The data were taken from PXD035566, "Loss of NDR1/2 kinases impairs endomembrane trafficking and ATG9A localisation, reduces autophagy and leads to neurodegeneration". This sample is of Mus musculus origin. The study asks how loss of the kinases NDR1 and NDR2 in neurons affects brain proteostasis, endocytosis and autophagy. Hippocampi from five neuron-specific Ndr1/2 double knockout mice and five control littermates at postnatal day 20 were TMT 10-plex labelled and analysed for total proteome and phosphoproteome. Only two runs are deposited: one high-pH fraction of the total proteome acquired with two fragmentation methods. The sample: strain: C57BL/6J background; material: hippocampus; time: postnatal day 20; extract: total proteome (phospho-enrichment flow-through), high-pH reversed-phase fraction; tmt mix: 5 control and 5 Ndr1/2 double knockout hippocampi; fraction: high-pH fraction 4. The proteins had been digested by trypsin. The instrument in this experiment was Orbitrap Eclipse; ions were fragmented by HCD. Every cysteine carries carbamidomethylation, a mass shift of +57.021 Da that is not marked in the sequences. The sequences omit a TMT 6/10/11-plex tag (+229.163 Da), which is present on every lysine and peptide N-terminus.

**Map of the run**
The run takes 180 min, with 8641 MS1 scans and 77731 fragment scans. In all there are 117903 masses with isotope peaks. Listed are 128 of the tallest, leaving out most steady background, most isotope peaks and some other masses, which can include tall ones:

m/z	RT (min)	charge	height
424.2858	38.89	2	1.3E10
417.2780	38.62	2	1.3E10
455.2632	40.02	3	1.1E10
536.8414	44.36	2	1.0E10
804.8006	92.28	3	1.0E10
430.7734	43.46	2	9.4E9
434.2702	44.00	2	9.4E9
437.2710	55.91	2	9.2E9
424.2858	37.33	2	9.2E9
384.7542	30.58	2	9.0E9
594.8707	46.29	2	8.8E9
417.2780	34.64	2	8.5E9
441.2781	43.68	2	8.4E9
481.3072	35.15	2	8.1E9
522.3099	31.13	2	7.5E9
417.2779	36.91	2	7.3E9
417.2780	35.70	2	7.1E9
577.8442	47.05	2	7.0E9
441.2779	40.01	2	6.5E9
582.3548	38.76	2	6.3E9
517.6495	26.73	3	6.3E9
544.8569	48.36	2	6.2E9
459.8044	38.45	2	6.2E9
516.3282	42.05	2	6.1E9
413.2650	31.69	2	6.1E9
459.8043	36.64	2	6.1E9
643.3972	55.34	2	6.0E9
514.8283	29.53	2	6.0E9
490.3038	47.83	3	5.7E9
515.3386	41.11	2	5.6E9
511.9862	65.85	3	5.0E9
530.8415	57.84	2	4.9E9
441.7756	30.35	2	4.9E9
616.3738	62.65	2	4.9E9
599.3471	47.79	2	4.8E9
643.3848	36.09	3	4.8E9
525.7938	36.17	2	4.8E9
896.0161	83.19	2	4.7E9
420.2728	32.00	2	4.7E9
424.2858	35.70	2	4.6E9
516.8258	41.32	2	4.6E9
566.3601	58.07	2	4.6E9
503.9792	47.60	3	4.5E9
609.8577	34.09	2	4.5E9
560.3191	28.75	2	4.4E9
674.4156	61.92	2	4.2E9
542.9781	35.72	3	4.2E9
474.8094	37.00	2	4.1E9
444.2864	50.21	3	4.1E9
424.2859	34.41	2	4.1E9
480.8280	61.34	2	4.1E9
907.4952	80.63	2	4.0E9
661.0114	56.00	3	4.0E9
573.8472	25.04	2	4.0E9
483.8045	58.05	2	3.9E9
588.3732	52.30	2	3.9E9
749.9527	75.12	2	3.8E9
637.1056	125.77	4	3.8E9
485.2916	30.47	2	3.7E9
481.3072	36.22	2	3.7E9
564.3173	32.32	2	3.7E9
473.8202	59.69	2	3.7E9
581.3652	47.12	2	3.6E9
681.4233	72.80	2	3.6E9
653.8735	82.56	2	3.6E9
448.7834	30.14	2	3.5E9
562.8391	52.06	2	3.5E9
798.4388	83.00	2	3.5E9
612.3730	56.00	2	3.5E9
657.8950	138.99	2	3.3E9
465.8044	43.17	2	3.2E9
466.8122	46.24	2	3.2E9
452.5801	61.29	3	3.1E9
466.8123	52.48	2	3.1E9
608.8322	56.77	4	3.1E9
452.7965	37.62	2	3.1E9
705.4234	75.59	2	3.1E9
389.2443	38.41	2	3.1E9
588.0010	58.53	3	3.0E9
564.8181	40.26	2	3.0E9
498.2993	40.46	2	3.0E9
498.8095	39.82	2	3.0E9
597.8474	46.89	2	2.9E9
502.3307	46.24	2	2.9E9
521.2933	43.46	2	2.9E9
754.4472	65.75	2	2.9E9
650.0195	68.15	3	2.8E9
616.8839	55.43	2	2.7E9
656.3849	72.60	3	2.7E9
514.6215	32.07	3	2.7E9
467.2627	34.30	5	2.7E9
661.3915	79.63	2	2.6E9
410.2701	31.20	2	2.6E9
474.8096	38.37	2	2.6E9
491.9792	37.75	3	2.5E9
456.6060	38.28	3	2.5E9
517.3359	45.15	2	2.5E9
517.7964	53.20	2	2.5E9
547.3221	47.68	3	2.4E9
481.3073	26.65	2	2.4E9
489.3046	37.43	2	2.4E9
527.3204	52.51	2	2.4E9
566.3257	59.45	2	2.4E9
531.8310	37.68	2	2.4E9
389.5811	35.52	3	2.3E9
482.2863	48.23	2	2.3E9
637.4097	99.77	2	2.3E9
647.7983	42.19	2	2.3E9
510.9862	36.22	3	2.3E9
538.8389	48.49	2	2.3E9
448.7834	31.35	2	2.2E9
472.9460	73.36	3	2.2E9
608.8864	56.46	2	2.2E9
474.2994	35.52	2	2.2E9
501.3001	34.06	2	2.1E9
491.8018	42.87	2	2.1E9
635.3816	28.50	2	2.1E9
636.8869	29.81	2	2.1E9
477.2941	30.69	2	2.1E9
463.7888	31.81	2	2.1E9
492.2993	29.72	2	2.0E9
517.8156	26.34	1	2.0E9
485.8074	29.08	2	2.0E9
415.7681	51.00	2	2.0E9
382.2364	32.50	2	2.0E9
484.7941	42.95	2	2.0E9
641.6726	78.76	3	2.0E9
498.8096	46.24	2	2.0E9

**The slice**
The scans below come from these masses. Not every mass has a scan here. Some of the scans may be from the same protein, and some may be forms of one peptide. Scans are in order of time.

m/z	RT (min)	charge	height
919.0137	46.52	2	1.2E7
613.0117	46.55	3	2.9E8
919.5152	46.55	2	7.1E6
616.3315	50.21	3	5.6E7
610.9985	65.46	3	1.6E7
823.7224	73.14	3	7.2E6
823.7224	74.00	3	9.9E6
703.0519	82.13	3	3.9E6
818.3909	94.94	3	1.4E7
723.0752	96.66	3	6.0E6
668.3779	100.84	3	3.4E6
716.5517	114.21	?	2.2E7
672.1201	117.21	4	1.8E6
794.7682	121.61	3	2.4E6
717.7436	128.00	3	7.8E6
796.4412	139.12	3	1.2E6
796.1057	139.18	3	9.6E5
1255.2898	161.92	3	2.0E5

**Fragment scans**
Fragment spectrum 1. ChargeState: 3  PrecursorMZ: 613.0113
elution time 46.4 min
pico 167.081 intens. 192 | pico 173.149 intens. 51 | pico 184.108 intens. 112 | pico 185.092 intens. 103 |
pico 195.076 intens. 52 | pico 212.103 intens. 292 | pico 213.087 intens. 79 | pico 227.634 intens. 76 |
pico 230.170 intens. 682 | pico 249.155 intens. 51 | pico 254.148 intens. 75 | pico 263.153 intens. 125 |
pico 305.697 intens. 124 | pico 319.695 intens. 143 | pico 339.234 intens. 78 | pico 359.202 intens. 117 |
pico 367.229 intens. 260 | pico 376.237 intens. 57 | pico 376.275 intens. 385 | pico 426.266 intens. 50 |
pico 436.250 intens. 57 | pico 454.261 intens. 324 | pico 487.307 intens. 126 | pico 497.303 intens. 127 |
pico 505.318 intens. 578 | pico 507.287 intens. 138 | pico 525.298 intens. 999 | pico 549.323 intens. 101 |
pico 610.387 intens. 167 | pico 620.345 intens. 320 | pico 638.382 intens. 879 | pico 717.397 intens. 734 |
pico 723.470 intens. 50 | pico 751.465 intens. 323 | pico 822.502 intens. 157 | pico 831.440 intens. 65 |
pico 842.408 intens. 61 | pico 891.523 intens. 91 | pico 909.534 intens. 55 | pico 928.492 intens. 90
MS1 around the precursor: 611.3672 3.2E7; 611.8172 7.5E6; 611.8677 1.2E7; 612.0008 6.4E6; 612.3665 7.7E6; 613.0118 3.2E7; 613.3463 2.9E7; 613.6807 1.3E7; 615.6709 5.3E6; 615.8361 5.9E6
Peptide call: HSAILASPNPDEK
Chance of being right: 99%
From: Syntaxin-1A (Stx1a, O35526)
Matched peaks: 167.081 is internal-SP-H2O | 184.108 is internal-PN-CO | 185.092 is internal-SP | 212.103 is internal-PN | 213.087 is internal-PD | 227.634 is b2++ | 230.170 is whole tag | 254.148 is b3-H2O++ | 263.153 is b3++ | 319.695 is b4++ | 339.234 is a1 | 359.202 is y4++ | 367.229 is b1 | 376.237 is b5++ | 376.275 is y1 | 426.266 is a2 | 436.250 is b2-H2O | 454.261 is b2 | 487.307 is y2-H2O | 497.303 is a3 | 505.318 is y2 | 507.287 is b3-H2O | 525.298 is b3 | 610.387 is a4 | 620.345 is y3 | 638.382 is b4 | 717.397 is y4 | 723.470 is a5 | 751.465 is b5 | 822.502 is b6 | 831.440 is y5 | 891.523 is b7-H2O | 909.534 is b7 | 928.492 is y6

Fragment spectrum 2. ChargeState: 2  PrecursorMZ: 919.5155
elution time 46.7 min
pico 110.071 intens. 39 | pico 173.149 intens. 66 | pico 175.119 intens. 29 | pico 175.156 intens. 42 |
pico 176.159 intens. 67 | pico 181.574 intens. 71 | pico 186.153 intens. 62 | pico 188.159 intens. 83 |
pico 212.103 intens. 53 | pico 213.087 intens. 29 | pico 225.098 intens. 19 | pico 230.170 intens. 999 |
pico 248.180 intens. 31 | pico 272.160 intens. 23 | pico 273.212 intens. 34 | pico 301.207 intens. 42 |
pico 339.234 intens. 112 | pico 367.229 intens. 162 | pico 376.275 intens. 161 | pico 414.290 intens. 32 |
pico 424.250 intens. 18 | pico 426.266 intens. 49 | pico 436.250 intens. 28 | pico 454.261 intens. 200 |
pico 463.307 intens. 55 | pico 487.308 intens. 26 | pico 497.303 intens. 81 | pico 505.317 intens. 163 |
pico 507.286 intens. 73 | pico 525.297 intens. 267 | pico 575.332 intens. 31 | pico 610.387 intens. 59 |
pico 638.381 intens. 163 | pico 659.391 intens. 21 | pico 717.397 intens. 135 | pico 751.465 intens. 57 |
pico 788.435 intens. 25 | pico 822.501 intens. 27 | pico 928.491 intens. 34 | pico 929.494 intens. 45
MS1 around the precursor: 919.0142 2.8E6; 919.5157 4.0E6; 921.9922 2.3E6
Peptide call: HSAILASPNPDEK as its M+1 isotope
Chance of being right: 99%
From: Syntaxin-1A (Stx1a, O35526)
Matched peaks: 110.071 is immonium H | 212.103 is internal-PN | 213.087 is internal-PD | 230.170 is whole tag | 272.160 is internal-SAI | 339.234 is a1 | 367.229 is b1 | 376.275 is y1 | 426.266 is a2 | 436.250 is b2-H2O | 454.261 is b2 | 487.308 is y2-H2O | 497.303 is a3 | 505.317 is y2 | 507.286 is b3-H2O | 525.297 is b3 | 610.387 is a4 | 638.381 is b4 | 717.397 is y4 | 751.465 is b5 | 822.501 is b6 | 928.491 is y6 | 929.494 is y6 isotope

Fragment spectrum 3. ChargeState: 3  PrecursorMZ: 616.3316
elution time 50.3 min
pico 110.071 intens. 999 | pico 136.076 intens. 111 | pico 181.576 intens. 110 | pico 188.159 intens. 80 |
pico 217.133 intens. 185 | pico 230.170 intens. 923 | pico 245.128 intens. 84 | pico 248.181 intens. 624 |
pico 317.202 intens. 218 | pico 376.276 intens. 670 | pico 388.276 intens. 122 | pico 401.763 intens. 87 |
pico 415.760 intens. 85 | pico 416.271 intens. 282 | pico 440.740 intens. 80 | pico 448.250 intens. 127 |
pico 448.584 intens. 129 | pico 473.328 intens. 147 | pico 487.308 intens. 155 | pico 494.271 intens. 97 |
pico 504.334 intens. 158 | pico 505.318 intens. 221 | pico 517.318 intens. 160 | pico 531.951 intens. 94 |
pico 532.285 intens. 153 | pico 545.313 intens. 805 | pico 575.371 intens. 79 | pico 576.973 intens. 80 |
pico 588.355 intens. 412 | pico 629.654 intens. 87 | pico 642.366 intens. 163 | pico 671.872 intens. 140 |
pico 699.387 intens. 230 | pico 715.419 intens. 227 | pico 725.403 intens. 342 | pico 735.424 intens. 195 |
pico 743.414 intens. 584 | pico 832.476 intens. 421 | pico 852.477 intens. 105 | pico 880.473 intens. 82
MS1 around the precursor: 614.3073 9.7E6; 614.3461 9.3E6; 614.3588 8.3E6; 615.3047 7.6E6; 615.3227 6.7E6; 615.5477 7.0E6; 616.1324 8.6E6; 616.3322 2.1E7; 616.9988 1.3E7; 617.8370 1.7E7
Peptide call: SVEPTHAPFM(ox)EK
Chance of being right: 99%
From: Microtubule-actin cross-linking factor 1, isoforms 1/2/3/4 (Macf1, Q9QXZ0)
Matched peaks: 110.071 is immonium H | 217.133 is internal-PF-CO | 230.170 is whole tag | 245.128 is internal-PF | 317.202 is b1 | 376.276 is y1 | 388.276 is a2 | 416.271 is b2 | 440.740 is b6++ | 487.308 is y2-H2O | 505.318 is y2 | 517.318 is a3 | 545.313 is b3 | 588.355 is y3-CH4SO | 642.366 is b4 | 715.419 is a5 | 725.403 is b5-H2O | 735.424 is y4-CH4SO | 743.414 is b5 | 832.476 is y5-CH4SO | 852.477 is a6 | 880.473 is b6

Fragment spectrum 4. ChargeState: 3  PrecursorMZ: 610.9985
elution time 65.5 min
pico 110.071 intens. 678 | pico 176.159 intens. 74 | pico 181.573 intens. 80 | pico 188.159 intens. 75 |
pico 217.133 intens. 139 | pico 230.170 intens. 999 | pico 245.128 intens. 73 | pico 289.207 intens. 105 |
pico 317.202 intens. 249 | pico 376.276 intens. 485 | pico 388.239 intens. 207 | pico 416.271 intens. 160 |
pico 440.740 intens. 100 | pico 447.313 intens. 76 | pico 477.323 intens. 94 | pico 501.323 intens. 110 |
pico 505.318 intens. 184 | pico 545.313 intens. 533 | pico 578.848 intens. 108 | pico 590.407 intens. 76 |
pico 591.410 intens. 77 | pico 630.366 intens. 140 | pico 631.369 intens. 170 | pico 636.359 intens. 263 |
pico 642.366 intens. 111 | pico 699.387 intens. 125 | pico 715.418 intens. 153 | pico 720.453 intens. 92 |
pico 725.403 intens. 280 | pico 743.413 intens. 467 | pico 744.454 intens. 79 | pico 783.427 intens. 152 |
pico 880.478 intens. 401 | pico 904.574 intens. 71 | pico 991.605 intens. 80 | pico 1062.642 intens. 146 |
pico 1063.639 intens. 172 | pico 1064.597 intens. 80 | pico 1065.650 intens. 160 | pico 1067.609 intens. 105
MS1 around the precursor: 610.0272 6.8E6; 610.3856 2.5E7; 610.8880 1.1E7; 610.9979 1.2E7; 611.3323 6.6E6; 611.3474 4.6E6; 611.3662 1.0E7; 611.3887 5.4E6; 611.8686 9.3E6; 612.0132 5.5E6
Compared with scan 3, the neutral mass is about 16.00 Da lighter. Shared peaks include scan 3's b2, b3, b4, b5, b6, b6++, y1 and y2.
Peptide call: SVEPTHAPFMEK
Chance of being right: 99%
From: Microtubule-actin cross-linking factor 1, isoforms 1/2/3/4 (Macf1, Q9QXZ0)
Matched peaks: 110.071 is immonium H | 217.133 is internal-PF-CO | 230.170 is whole tag | 245.128 is internal-PF | 289.207 is a1 | 317.202 is b1 | 376.276 is y1 | 416.271 is b2 | 440.740 is b6++ | 505.318 is y2 | 545.313 is b3 | 636.359 is y3 | 642.366 is b4 | 715.418 is a5 | 725.403 is b5-H2O | 743.413 is b5 | 783.427 is y4 | 880.478 is b6

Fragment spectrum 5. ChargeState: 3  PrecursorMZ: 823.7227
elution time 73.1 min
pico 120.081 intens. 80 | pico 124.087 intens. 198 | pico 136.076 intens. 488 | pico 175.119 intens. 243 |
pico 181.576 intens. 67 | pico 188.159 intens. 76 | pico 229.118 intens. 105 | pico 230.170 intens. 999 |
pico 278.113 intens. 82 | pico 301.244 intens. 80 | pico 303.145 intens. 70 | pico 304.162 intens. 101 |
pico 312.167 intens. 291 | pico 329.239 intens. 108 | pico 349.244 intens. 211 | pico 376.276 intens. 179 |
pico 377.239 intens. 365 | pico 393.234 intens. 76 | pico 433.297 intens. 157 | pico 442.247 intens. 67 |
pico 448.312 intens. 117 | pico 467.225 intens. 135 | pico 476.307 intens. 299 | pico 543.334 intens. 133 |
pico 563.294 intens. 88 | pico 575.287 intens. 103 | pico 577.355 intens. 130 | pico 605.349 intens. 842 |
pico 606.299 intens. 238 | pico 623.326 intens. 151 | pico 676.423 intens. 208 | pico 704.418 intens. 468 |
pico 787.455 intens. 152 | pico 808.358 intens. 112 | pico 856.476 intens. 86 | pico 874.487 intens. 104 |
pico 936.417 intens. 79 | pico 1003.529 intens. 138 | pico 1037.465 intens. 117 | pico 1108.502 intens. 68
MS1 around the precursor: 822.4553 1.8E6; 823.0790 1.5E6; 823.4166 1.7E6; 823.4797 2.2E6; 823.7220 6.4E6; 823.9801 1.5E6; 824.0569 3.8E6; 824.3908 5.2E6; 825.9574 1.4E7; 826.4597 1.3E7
Peptide call: FVEVM(ox)SEYNATQSDYRER
Chance of being right: 90%
From: Syntaxin-1A (Stx1a, O35526)
Matched peaks: 120.081 is immonium F | 136.076 is immonium Y | 175.119 is y1 | 229.118 is internal-VE | 230.170 is whole tag | 278.113 is internal-YN | 304.162 is y2 | 312.167 is y4++ | 349.244 is a1 | 377.239 is b1 | 442.247 is y3-H2O | 448.312 is a2 | 476.307 is b2 | 577.355 is a3 | 605.349 is b3 | 606.299 is y4-NH3 | 623.326 is y4 | 676.423 is a4 | 704.418 is b4 | 787.455 is b5-CH4SO | 808.358 is y6-NH3 | 874.487 is b6-CH4SO | 936.417 is y7-NH3 | 1003.529 is b7-CH4SO | 1037.465 is y8-NH3 | 1108.502 is y9-NH3

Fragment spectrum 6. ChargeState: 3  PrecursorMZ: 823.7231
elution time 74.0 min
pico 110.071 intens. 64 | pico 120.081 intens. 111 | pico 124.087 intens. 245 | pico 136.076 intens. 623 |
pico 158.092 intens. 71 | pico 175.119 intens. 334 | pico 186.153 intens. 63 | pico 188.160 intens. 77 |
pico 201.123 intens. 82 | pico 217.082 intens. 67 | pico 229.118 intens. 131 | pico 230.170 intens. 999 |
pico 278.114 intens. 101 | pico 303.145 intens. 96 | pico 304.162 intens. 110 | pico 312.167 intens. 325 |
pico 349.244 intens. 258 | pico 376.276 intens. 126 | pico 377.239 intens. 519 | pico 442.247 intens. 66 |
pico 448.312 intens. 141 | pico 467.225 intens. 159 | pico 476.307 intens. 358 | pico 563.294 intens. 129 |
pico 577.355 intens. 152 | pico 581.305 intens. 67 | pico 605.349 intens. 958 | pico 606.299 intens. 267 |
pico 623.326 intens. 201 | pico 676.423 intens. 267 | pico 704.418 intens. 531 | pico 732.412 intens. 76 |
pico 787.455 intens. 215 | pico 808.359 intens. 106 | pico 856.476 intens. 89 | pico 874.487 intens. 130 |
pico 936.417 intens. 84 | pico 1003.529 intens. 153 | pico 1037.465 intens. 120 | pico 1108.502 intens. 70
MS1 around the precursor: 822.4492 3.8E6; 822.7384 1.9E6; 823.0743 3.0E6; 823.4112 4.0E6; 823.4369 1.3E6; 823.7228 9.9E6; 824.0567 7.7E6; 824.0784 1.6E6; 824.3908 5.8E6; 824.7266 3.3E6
Same precursor as scan 5. Recurring here: that scan's b1, b2, b3, b4, y1, y2, y4 and y4++.
Peptide call: FVEVM(ox)SEYNATQSDYRER
Chance of being right: 90%
From: Syntaxin-1A (Stx1a, O35526)
Matched peaks: 120.081 is immonium F | 136.076 is immonium Y | 158.092 is y1-NH3 | 175.119 is y1 | 201.123 is internal-VE-CO | 217.082 is internal-SE | 229.118 is internal-VE | 230.170 is whole tag | 278.114 is internal-YN | 304.162 is y2 | 312.167 is y4++ | 349.244 is a1 | 377.239 is b1 | 448.312 is a2 | 476.307 is b2 | 577.355 is a3 | 605.349 is b3 | 606.299 is y4-NH3 | 623.326 is y4 | 676.423 is a4 | 704.418 is b4 | 787.455 is b5-CH4SO | 808.359 is y6-NH3 | 874.487 is b6-CH4SO | 936.417 is y7-NH3 | 1003.529 is b7-CH4SO | 1037.465 is y8-NH3 | 1108.502 is y9-NH3

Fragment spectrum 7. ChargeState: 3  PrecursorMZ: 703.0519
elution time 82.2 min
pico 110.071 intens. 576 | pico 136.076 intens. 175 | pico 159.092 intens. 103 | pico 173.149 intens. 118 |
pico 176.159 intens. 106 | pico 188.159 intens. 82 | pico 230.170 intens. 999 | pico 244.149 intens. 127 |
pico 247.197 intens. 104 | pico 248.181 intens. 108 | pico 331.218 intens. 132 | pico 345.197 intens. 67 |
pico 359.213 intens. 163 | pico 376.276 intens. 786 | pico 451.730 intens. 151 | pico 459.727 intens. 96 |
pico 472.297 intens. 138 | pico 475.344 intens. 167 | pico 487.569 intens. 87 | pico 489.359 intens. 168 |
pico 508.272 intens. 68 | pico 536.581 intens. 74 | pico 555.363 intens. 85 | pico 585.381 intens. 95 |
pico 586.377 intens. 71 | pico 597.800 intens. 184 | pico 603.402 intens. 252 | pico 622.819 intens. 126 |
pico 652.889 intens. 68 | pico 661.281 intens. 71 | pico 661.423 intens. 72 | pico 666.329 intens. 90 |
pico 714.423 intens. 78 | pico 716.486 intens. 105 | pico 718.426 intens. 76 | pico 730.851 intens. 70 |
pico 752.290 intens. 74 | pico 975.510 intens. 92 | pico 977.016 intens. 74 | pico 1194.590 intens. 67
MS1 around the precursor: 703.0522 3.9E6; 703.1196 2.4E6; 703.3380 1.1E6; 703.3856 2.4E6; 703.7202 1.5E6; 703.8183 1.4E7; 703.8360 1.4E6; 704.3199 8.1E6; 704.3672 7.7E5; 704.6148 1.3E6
Peptide call: ELIEGSRDDTTWVK
Chance of being right: 99%
From: Microtubule-actin cross-linking factor 1, isoforms 1/2/3/4 (Macf1, Q9QXZ0)
Matched peaks: 159.092 is immonium W | 230.170 is whole tag | 331.218 is y3++ | 359.213 is b1 | 376.276 is y1 | 472.297 is b2 | 475.344 is y2 | 585.381 is b3 | 622.819 is b9++ | 661.423 is y3 | 714.423 is b4

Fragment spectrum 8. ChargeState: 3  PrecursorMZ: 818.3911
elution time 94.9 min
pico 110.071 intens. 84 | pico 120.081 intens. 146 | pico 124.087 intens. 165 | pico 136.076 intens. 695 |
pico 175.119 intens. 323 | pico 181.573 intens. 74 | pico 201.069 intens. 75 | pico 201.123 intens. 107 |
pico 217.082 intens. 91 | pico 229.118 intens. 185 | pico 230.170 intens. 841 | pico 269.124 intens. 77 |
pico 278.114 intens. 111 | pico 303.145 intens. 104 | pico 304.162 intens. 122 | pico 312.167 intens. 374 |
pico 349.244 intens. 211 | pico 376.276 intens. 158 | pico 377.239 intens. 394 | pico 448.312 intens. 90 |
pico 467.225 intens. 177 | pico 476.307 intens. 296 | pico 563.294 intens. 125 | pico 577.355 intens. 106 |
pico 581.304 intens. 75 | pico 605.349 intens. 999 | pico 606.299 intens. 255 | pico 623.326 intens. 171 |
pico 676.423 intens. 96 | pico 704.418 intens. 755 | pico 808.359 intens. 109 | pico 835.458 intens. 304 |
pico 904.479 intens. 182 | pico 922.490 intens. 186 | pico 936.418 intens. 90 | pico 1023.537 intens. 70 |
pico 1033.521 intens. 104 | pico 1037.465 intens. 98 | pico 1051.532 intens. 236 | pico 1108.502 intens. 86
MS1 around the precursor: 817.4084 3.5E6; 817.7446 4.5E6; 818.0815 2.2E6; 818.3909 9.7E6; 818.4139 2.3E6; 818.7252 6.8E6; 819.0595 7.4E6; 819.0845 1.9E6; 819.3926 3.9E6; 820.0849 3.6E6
Against scan 5, the neutral mass is about 15.99 Da lighter. Shared peaks include scan 5's b1, b2, b3, b4, y1, y2, y4 and y4++.
Peptide call: FVEVMSEYNATQSDYRER
Chance of being right: 99%
From: Syntaxin-1A (Stx1a, O35526)
Matched peaks: 120.081 is immonium F | 136.076 is immonium Y | 175.119 is y1 | 201.123 is internal-VE-CO | 217.082 is internal-SE | 229.118 is internal-VE | 230.170 is whole tag | 278.114 is internal-YN | 304.162 is y2 | 312.167 is y4++ | 349.244 is a1 | 377.239 is b1 | 448.312 is a2 | 476.307 is b2 | 577.355 is a3 | 605.349 is b3 | 606.299 is y4-NH3 | 623.326 is y4 | 676.423 is a4 | 704.418 is b4 | 808.359 is y6-NH3 | 835.458 is b5 | 904.479 is b6-H2O | 922.490 is b6 | 936.418 is y7-NH3 | 1023.537 is a7 | 1033.521 is b7-H2O | 1037.465 is y8-NH3 | 1051.532 is b7 | 1108.502 is y9-NH3

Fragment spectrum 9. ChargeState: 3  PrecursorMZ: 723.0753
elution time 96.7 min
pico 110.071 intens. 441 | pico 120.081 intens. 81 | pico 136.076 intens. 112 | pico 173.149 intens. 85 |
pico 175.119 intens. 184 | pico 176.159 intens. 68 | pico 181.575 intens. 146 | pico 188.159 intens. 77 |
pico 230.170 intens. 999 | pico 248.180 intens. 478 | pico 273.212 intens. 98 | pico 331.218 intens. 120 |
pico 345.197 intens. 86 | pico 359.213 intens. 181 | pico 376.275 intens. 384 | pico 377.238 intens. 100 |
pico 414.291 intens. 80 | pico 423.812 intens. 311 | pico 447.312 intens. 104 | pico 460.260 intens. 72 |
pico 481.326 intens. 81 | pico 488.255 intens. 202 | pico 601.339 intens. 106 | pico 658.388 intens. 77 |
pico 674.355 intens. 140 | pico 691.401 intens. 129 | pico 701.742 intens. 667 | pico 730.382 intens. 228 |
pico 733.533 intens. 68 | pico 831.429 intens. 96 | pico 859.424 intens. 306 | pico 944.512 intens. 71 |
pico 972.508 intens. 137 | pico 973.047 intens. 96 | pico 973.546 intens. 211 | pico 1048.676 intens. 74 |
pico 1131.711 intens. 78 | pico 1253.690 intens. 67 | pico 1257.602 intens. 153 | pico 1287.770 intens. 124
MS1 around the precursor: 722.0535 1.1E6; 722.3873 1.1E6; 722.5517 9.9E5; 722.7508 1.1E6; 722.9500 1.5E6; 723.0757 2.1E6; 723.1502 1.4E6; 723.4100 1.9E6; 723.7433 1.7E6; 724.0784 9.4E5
Peptide call: EELEELM(ox)SDIKK
Chance of being right: 99%
From: Syntaxin-1A (Stx1a, O35526)
Matched peaks: 230.170 is whole tag | 331.218 is a1 | 359.213 is b1 | 376.275 is y1 | 423.812 is y3++ | 460.260 is a2 | 481.326 is y4++ | 488.255 is b2 | 601.339 is b3 | 701.742 is precursor-CH4SO+++ | 730.382 is b4 | 733.533 is y2 | 831.429 is a5 | 859.424 is b5 | 944.512 is a6 | 972.508 is b6 | 1048.676 is y5 | 1131.711 is y6-CH4SO | 1257.602 is b9-CH4SO

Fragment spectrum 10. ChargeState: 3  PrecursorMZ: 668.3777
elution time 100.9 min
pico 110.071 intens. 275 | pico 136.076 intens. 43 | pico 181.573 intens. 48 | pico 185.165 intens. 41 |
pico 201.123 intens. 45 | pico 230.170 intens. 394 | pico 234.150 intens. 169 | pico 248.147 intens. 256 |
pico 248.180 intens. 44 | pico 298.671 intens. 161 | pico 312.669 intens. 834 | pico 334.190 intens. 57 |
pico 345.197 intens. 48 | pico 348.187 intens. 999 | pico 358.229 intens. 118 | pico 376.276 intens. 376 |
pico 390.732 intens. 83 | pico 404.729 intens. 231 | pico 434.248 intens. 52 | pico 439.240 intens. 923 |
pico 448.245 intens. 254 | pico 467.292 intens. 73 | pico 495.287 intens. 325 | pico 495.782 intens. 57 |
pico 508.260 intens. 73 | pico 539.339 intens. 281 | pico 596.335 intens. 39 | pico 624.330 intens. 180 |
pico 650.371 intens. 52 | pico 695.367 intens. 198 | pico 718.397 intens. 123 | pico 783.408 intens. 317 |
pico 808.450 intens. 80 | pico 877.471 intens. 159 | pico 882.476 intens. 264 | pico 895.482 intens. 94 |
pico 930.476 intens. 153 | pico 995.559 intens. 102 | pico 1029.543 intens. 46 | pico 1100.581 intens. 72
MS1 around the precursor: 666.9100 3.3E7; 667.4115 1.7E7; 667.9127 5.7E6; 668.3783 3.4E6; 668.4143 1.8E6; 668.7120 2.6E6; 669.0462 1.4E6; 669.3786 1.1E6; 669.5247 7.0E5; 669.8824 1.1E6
Peptide call: AGHEALSIIVDEYK
Chance of being right: 99%
From: Coiled-coil domain-containing protein 91 (Ccdc91, Q9D8L5)
Matched peaks: 110.071 is immonium H | 136.076 is immonium Y | 201.123 is internal-LS | 230.170 is whole tag | 248.147 is b3++ | 312.669 is b4++ | 348.187 is b5++ | 358.229 is b2 | 376.276 is y1 | 404.729 is b6++ | 439.240 is b7-H2O++ | 448.245 is b7++ | 467.292 is a3 | 495.287 is b3 | 495.782 is b8-H2O++ | 539.339 is y2 | 596.335 is a4 | 624.330 is b4 | 650.371 is y3-H2O | 695.367 is b5 | 783.408 is y4 | 808.450 is b6 | 877.471 is b7-H2O | 882.476 is y5 | 895.482 is b7 | 995.559 is y6

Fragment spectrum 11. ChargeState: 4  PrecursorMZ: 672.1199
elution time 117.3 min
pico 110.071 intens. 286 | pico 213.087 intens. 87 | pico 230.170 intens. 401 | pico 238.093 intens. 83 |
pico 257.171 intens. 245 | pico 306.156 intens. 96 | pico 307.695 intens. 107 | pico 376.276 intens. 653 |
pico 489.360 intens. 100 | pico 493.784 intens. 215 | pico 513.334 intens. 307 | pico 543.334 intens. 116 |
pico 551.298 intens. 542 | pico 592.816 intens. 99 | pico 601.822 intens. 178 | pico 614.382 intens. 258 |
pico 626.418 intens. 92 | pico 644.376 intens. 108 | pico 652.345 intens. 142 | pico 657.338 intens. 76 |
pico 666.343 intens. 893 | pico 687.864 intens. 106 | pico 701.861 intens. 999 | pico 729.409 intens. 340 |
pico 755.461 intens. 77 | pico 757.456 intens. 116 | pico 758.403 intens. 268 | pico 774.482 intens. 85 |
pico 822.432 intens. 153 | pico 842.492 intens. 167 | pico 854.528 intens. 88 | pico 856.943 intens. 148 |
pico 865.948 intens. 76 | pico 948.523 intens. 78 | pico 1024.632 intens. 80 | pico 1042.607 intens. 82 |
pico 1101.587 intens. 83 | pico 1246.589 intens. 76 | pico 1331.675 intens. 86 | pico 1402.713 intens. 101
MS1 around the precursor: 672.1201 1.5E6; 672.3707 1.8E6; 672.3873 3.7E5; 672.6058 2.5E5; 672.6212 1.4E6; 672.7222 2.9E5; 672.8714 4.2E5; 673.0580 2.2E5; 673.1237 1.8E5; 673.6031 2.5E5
Peptide call: FRGALPDDTEALQSLIDTHK
Chance of being right: 99%
From: Microtubule-actin cross-linking factor 1, isoforms 1/2/3/4 (Macf1, Q9QXZ0)
Matched peaks: 110.071 is immonium H | 213.087 is internal-PD | 230.170 is whole tag | 257.171 is y2++ | 307.695 is y3++ | 376.276 is y1 | 493.784 is b7++ | 513.334 is y2 | 551.298 is b8++ | 592.816 is b9-H2O++ | 601.822 is b9++ | 614.382 is y3 | 644.376 is b4-NH3 | 657.338 is b10-H2O++ | 666.343 is b10++ | 701.861 is b11++ | 729.409 is y4 | 757.456 is b5-NH3 | 758.403 is b12++ | 774.482 is b5 | 822.432 is b13++ | 842.492 is y5 | 856.943 is b14-H2O++ | 865.948 is b14++ | 1042.607 is y7 | 1101.587 is b8 | 1331.675 is b10 | 1402.713 is b11

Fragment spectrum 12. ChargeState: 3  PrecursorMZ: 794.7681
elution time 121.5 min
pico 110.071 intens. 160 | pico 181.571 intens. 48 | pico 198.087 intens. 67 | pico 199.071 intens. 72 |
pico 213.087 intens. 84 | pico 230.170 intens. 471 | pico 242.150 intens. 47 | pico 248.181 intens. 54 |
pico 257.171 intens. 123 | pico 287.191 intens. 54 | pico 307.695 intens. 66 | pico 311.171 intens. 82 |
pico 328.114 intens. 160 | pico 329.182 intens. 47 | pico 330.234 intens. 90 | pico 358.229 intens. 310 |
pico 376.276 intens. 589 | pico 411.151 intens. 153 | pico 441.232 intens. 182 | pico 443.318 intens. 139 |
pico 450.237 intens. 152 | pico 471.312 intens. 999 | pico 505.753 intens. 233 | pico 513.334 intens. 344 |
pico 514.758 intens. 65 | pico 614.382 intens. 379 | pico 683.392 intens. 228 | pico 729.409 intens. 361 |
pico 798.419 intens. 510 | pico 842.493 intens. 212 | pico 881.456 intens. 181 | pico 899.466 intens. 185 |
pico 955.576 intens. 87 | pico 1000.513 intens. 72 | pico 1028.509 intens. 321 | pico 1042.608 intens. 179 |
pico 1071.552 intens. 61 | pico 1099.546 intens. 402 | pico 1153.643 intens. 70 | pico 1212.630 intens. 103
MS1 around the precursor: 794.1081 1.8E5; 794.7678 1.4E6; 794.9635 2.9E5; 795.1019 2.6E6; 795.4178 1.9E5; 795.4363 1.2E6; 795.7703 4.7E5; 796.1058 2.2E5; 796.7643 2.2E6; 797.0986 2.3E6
Relative to scan 11, this peptide measures about 303.17 Da lighter. The peaks in common include scan 11's y1, y2, y2++, y3, y3++, y4, y5 and y7. Shifted by that mass: that scan's b5 to 471.312 (b3 here), b8 to 798.419 (b6 here), b10 to 1028.509 (b8 here), b11 to 1099.546 (b9 here).
Peptide call: GALPDDTEALQSLIDTHK
Chance of being right: 99%
From: Microtubule-actin cross-linking factor 1, isoforms 1/2/3/4 (Macf1, Q9QXZ0)
Matched peaks: 110.071 is immonium H | 213.087 is internal-PD | 230.170 is whole tag | 242.150 is internal-LQ | 257.171 is y2++ | 287.191 is b1 | 307.695 is y3++ | 311.171 is internal-LQS-H2O | 328.114 is internal-PDD | 329.182 is internal-LQS | 330.234 is a2 | 358.229 is b2 | 376.276 is y1 | 443.318 is a3 | 471.312 is b3 | 513.334 is y2 | 614.382 is y3 | 683.392 is b5 | 729.409 is y4 | 798.419 is b6 | 842.493 is y5 | 881.456 is b7-H2O | 899.466 is b7 | 955.576 is y6 | 1000.513 is a8 | 1028.509 is b8 | 1042.608 is y7 | 1071.552 is a9 | 1099.546 is b9 | 1153.643 is y8-NH3 | 1212.630 is b10

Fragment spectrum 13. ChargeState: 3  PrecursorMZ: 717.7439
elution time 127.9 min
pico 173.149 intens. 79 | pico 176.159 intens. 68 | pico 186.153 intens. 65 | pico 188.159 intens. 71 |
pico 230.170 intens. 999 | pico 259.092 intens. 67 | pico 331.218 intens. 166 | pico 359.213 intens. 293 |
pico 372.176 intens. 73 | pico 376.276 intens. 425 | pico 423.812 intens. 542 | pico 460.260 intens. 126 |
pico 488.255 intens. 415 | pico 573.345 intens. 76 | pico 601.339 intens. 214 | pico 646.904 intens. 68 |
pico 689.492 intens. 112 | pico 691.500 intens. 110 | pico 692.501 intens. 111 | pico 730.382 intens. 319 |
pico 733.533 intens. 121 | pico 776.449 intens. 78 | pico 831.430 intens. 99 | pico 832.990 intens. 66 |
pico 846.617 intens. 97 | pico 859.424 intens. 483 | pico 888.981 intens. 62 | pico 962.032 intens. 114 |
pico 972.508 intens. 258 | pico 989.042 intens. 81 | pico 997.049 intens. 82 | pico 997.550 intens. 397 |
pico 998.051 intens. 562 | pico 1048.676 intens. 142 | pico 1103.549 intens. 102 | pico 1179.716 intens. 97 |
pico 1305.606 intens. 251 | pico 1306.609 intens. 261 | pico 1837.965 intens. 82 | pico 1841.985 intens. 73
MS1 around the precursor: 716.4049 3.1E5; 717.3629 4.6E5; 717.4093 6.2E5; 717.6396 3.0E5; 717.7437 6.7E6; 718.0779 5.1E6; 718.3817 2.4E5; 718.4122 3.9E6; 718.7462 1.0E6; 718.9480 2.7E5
Against scan 9, the neutral mass is about 15.99 Da lighter. Shared peaks include that scan's b3, b4, b5, b6, y1, y2, y3++ and y5.
Peptide call: EELEELMSDIKK
Chance of being right: 99%
From: Syntaxin-1A (Stx1a, O35526)
Matched peaks: 230.170 is whole tag | 259.092 is internal-EE | 331.218 is a1 | 359.213 is b1 | 372.176 is internal-ELE | 376.276 is y1 | 423.812 is y3++ | 460.260 is a2 | 488.255 is b2 | 573.345 is a3 | 601.339 is b3 | 646.904 is y7++ | 730.382 is b4 | 733.533 is y2 | 831.430 is a5 | 846.617 is y3 | 859.424 is b5 | 972.508 is b6 | 1048.676 is y5 | 1103.549 is b7 | 1179.716 is y6 | 1305.606 is b9 | 1306.609 is b9 isotope

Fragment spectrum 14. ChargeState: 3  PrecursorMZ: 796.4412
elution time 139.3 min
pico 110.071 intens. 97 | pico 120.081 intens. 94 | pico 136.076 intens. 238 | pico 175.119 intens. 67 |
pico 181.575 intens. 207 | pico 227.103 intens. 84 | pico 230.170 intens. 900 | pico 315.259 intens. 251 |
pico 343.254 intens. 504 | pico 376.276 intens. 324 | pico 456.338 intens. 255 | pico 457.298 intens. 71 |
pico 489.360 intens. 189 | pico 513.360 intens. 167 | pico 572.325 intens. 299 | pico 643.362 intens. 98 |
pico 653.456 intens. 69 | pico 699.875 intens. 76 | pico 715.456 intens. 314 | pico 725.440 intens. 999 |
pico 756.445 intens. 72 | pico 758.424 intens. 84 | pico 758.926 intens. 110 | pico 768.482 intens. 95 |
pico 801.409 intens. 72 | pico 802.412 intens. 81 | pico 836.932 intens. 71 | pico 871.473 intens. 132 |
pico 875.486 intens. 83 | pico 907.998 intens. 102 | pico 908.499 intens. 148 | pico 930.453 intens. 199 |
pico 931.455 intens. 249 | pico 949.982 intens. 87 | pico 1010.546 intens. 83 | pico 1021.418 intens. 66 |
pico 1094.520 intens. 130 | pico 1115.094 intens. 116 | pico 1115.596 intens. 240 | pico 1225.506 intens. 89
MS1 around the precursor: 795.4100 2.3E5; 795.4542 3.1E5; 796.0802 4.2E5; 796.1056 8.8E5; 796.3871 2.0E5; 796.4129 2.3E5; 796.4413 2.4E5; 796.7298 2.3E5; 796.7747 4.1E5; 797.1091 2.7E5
Peptide call: LNDALDRLEELCPELK as its M+1 isotope
Chance of being right: 99%
From: Microtubule-actin cross-linking factor 1, isoforms 1/2/3/4 (Macf1, Q9QXZ0)
Matched peaks: 230.170 is whole tag | 315.259 is a1 | 343.254 is b1 | 376.276 is y1 | 457.298 is b2 | 489.360 is y2 | 572.325 is b3 | 643.362 is b4 | 699.875 is b10++ | 715.456 is y4 | 756.445 is b5 | 758.424 is y10++ | 758.926 is y10++ isotope | 871.473 is b6 | 875.486 is y5 | 907.998 is y13++ | 908.499 is y13++ isotope | 1010.546 is b7-NH3

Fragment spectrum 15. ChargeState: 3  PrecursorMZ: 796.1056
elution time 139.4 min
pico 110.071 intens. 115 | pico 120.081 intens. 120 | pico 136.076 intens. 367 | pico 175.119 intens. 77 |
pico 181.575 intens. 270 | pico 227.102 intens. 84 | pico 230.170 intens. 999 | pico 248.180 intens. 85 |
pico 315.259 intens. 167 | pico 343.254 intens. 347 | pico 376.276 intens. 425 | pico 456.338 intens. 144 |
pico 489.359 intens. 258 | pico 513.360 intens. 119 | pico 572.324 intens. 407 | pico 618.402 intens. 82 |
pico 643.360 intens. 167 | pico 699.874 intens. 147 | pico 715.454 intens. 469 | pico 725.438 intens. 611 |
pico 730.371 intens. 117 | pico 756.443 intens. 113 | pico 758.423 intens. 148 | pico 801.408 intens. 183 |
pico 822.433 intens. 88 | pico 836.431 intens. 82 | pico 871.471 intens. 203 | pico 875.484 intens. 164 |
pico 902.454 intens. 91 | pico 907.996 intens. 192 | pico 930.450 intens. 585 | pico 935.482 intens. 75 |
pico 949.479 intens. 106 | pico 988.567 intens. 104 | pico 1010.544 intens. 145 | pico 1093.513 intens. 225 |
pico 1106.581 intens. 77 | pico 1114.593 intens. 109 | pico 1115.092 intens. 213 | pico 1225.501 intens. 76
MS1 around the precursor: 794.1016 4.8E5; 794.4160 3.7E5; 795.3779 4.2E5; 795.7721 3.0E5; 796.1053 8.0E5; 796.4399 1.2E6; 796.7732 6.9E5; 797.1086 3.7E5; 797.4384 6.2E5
Peptide call: LNDALDRLEELCPELK
Chance of being right: 99%
From: Microtubule-actin cross-linking factor 1, isoforms 1/2/3/4 (Macf1, Q9QXZ0)
Matched peaks: 227.102 is internal-PE | 230.170 is whole tag | 315.259 is a1 | 343.254 is b1 | 376.276 is y1 | 489.359 is y2 | 572.324 is b3 | 618.402 is y3 | 643.360 is b4 | 699.874 is b10++ | 715.454 is y4 | 756.443 is b5 | 758.423 is y10++ | 836.431 is b12++ | 871.471 is b6 | 875.484 is y5 | 907.996 is y13++ | 949.479 is b14++ | 988.567 is y6 | 1010.544 is b7-NH3

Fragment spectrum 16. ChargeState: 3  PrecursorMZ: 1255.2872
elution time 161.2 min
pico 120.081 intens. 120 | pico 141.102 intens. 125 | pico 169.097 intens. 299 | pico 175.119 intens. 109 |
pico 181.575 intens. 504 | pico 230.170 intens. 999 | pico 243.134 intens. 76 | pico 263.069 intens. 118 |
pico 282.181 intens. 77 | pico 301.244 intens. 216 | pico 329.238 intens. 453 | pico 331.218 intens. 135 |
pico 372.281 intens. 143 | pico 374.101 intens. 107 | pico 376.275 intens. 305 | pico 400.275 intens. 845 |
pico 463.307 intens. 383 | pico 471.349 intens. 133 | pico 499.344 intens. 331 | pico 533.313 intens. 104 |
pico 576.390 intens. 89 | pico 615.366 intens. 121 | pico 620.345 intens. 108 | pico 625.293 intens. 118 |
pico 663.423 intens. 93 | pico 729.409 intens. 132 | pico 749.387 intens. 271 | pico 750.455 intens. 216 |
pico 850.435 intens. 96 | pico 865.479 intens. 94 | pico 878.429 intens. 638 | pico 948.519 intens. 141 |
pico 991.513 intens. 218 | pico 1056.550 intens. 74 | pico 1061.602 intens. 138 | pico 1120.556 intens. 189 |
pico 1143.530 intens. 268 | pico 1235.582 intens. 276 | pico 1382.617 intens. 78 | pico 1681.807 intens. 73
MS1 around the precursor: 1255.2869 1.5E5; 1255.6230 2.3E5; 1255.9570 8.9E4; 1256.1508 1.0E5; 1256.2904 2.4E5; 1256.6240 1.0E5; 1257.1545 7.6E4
Peptide call: TTTSEELEDM(ox)LESGNPAIFASGIIM(ox)DSSISK
Chance of being right: 99%
From: Syntaxin-1A (Stx1a, O35526)
Matched peaks: 120.081 is immonium F | 230.170 is whole tag | 282.181 is internal-PAI | 331.218 is b1 | 376.275 is y1 | 463.307 is y2 | 533.313 is b3 | 576.390 is y3 | 620.345 is b4 | 663.423 is y4 | 749.387 is b5 | 750.455 is y5 | 850.435 is a6 | 865.479 is y6 | 878.429 is b6 | 948.519 is y7-CH4SO | 991.513 is b7 | 1061.602 is y8-CH4SO | 1120.556 is b8 | 1235.582 is b9 | 1382.617 is b10
Probable co-eluting peptide: VAVPFSPAVGVDFELESFSER (2+), giving 175.119 is y1 | 400.275 is b2 | 499.344 is b3 | 625.293 is y5 | 1143.530 is y9 | 1681.807 is y15

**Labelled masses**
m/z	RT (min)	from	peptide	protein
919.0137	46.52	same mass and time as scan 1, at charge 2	HSAILASPNPDEK	Stx1a
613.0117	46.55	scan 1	HSAILASPNPDEK	Stx1a
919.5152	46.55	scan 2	HSAILASPNPDEK as its M+1 isotope	Stx1a
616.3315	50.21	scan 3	SVEPTHAPFM(ox)EK	Macf1
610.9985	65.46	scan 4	SVEPTHAPFMEK	Macf1
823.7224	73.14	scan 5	FVEVM(ox)SEYNATQSDYRER	Stx1a
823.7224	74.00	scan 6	FVEVM(ox)SEYNATQSDYRER	Stx1a
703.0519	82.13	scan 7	ELIEGSRDDTTWVK	Macf1
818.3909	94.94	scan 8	FVEVMSEYNATQSDYRER	Stx1a
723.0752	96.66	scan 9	EELEELM(ox)SDIKK	Stx1a
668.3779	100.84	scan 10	AGHEALSIIVDEYK	Ccdc91
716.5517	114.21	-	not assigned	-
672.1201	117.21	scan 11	FRGALPDDTEALQSLIDTHK	Macf1
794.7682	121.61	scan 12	GALPDDTEALQSLIDTHK	Macf1
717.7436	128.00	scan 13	EELEELMSDIKK	Stx1a
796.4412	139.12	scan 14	LNDALDRLEELCPELK as its M+1 isotope	Macf1
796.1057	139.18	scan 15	LNDALDRLEELCPELK	Macf1
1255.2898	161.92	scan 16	TTTSEELEDM(ox)LESGNPAIFASGIIM(ox)DSSISK	Stx1a

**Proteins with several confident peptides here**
- Scans 1, 2, 5, 6, 8, 9, 13 and 16: 4 peptides of Syntaxin-1A (Stx1a, O35526). These scans cover residues 58-70, 73-84, 127-144 and 159-189 of its 288 residues.
- Scans 3, 4, 7, 11, 12, 14 and 15: 5 peptides of Microtubule-actin cross-linking factor 1, isoforms 1/2/3/4 (Macf1, Q9QXZ0). These scans cover residues 6683-6696, 6750-6769, 6904-6915 and 6966-6981 of its 7354 residues.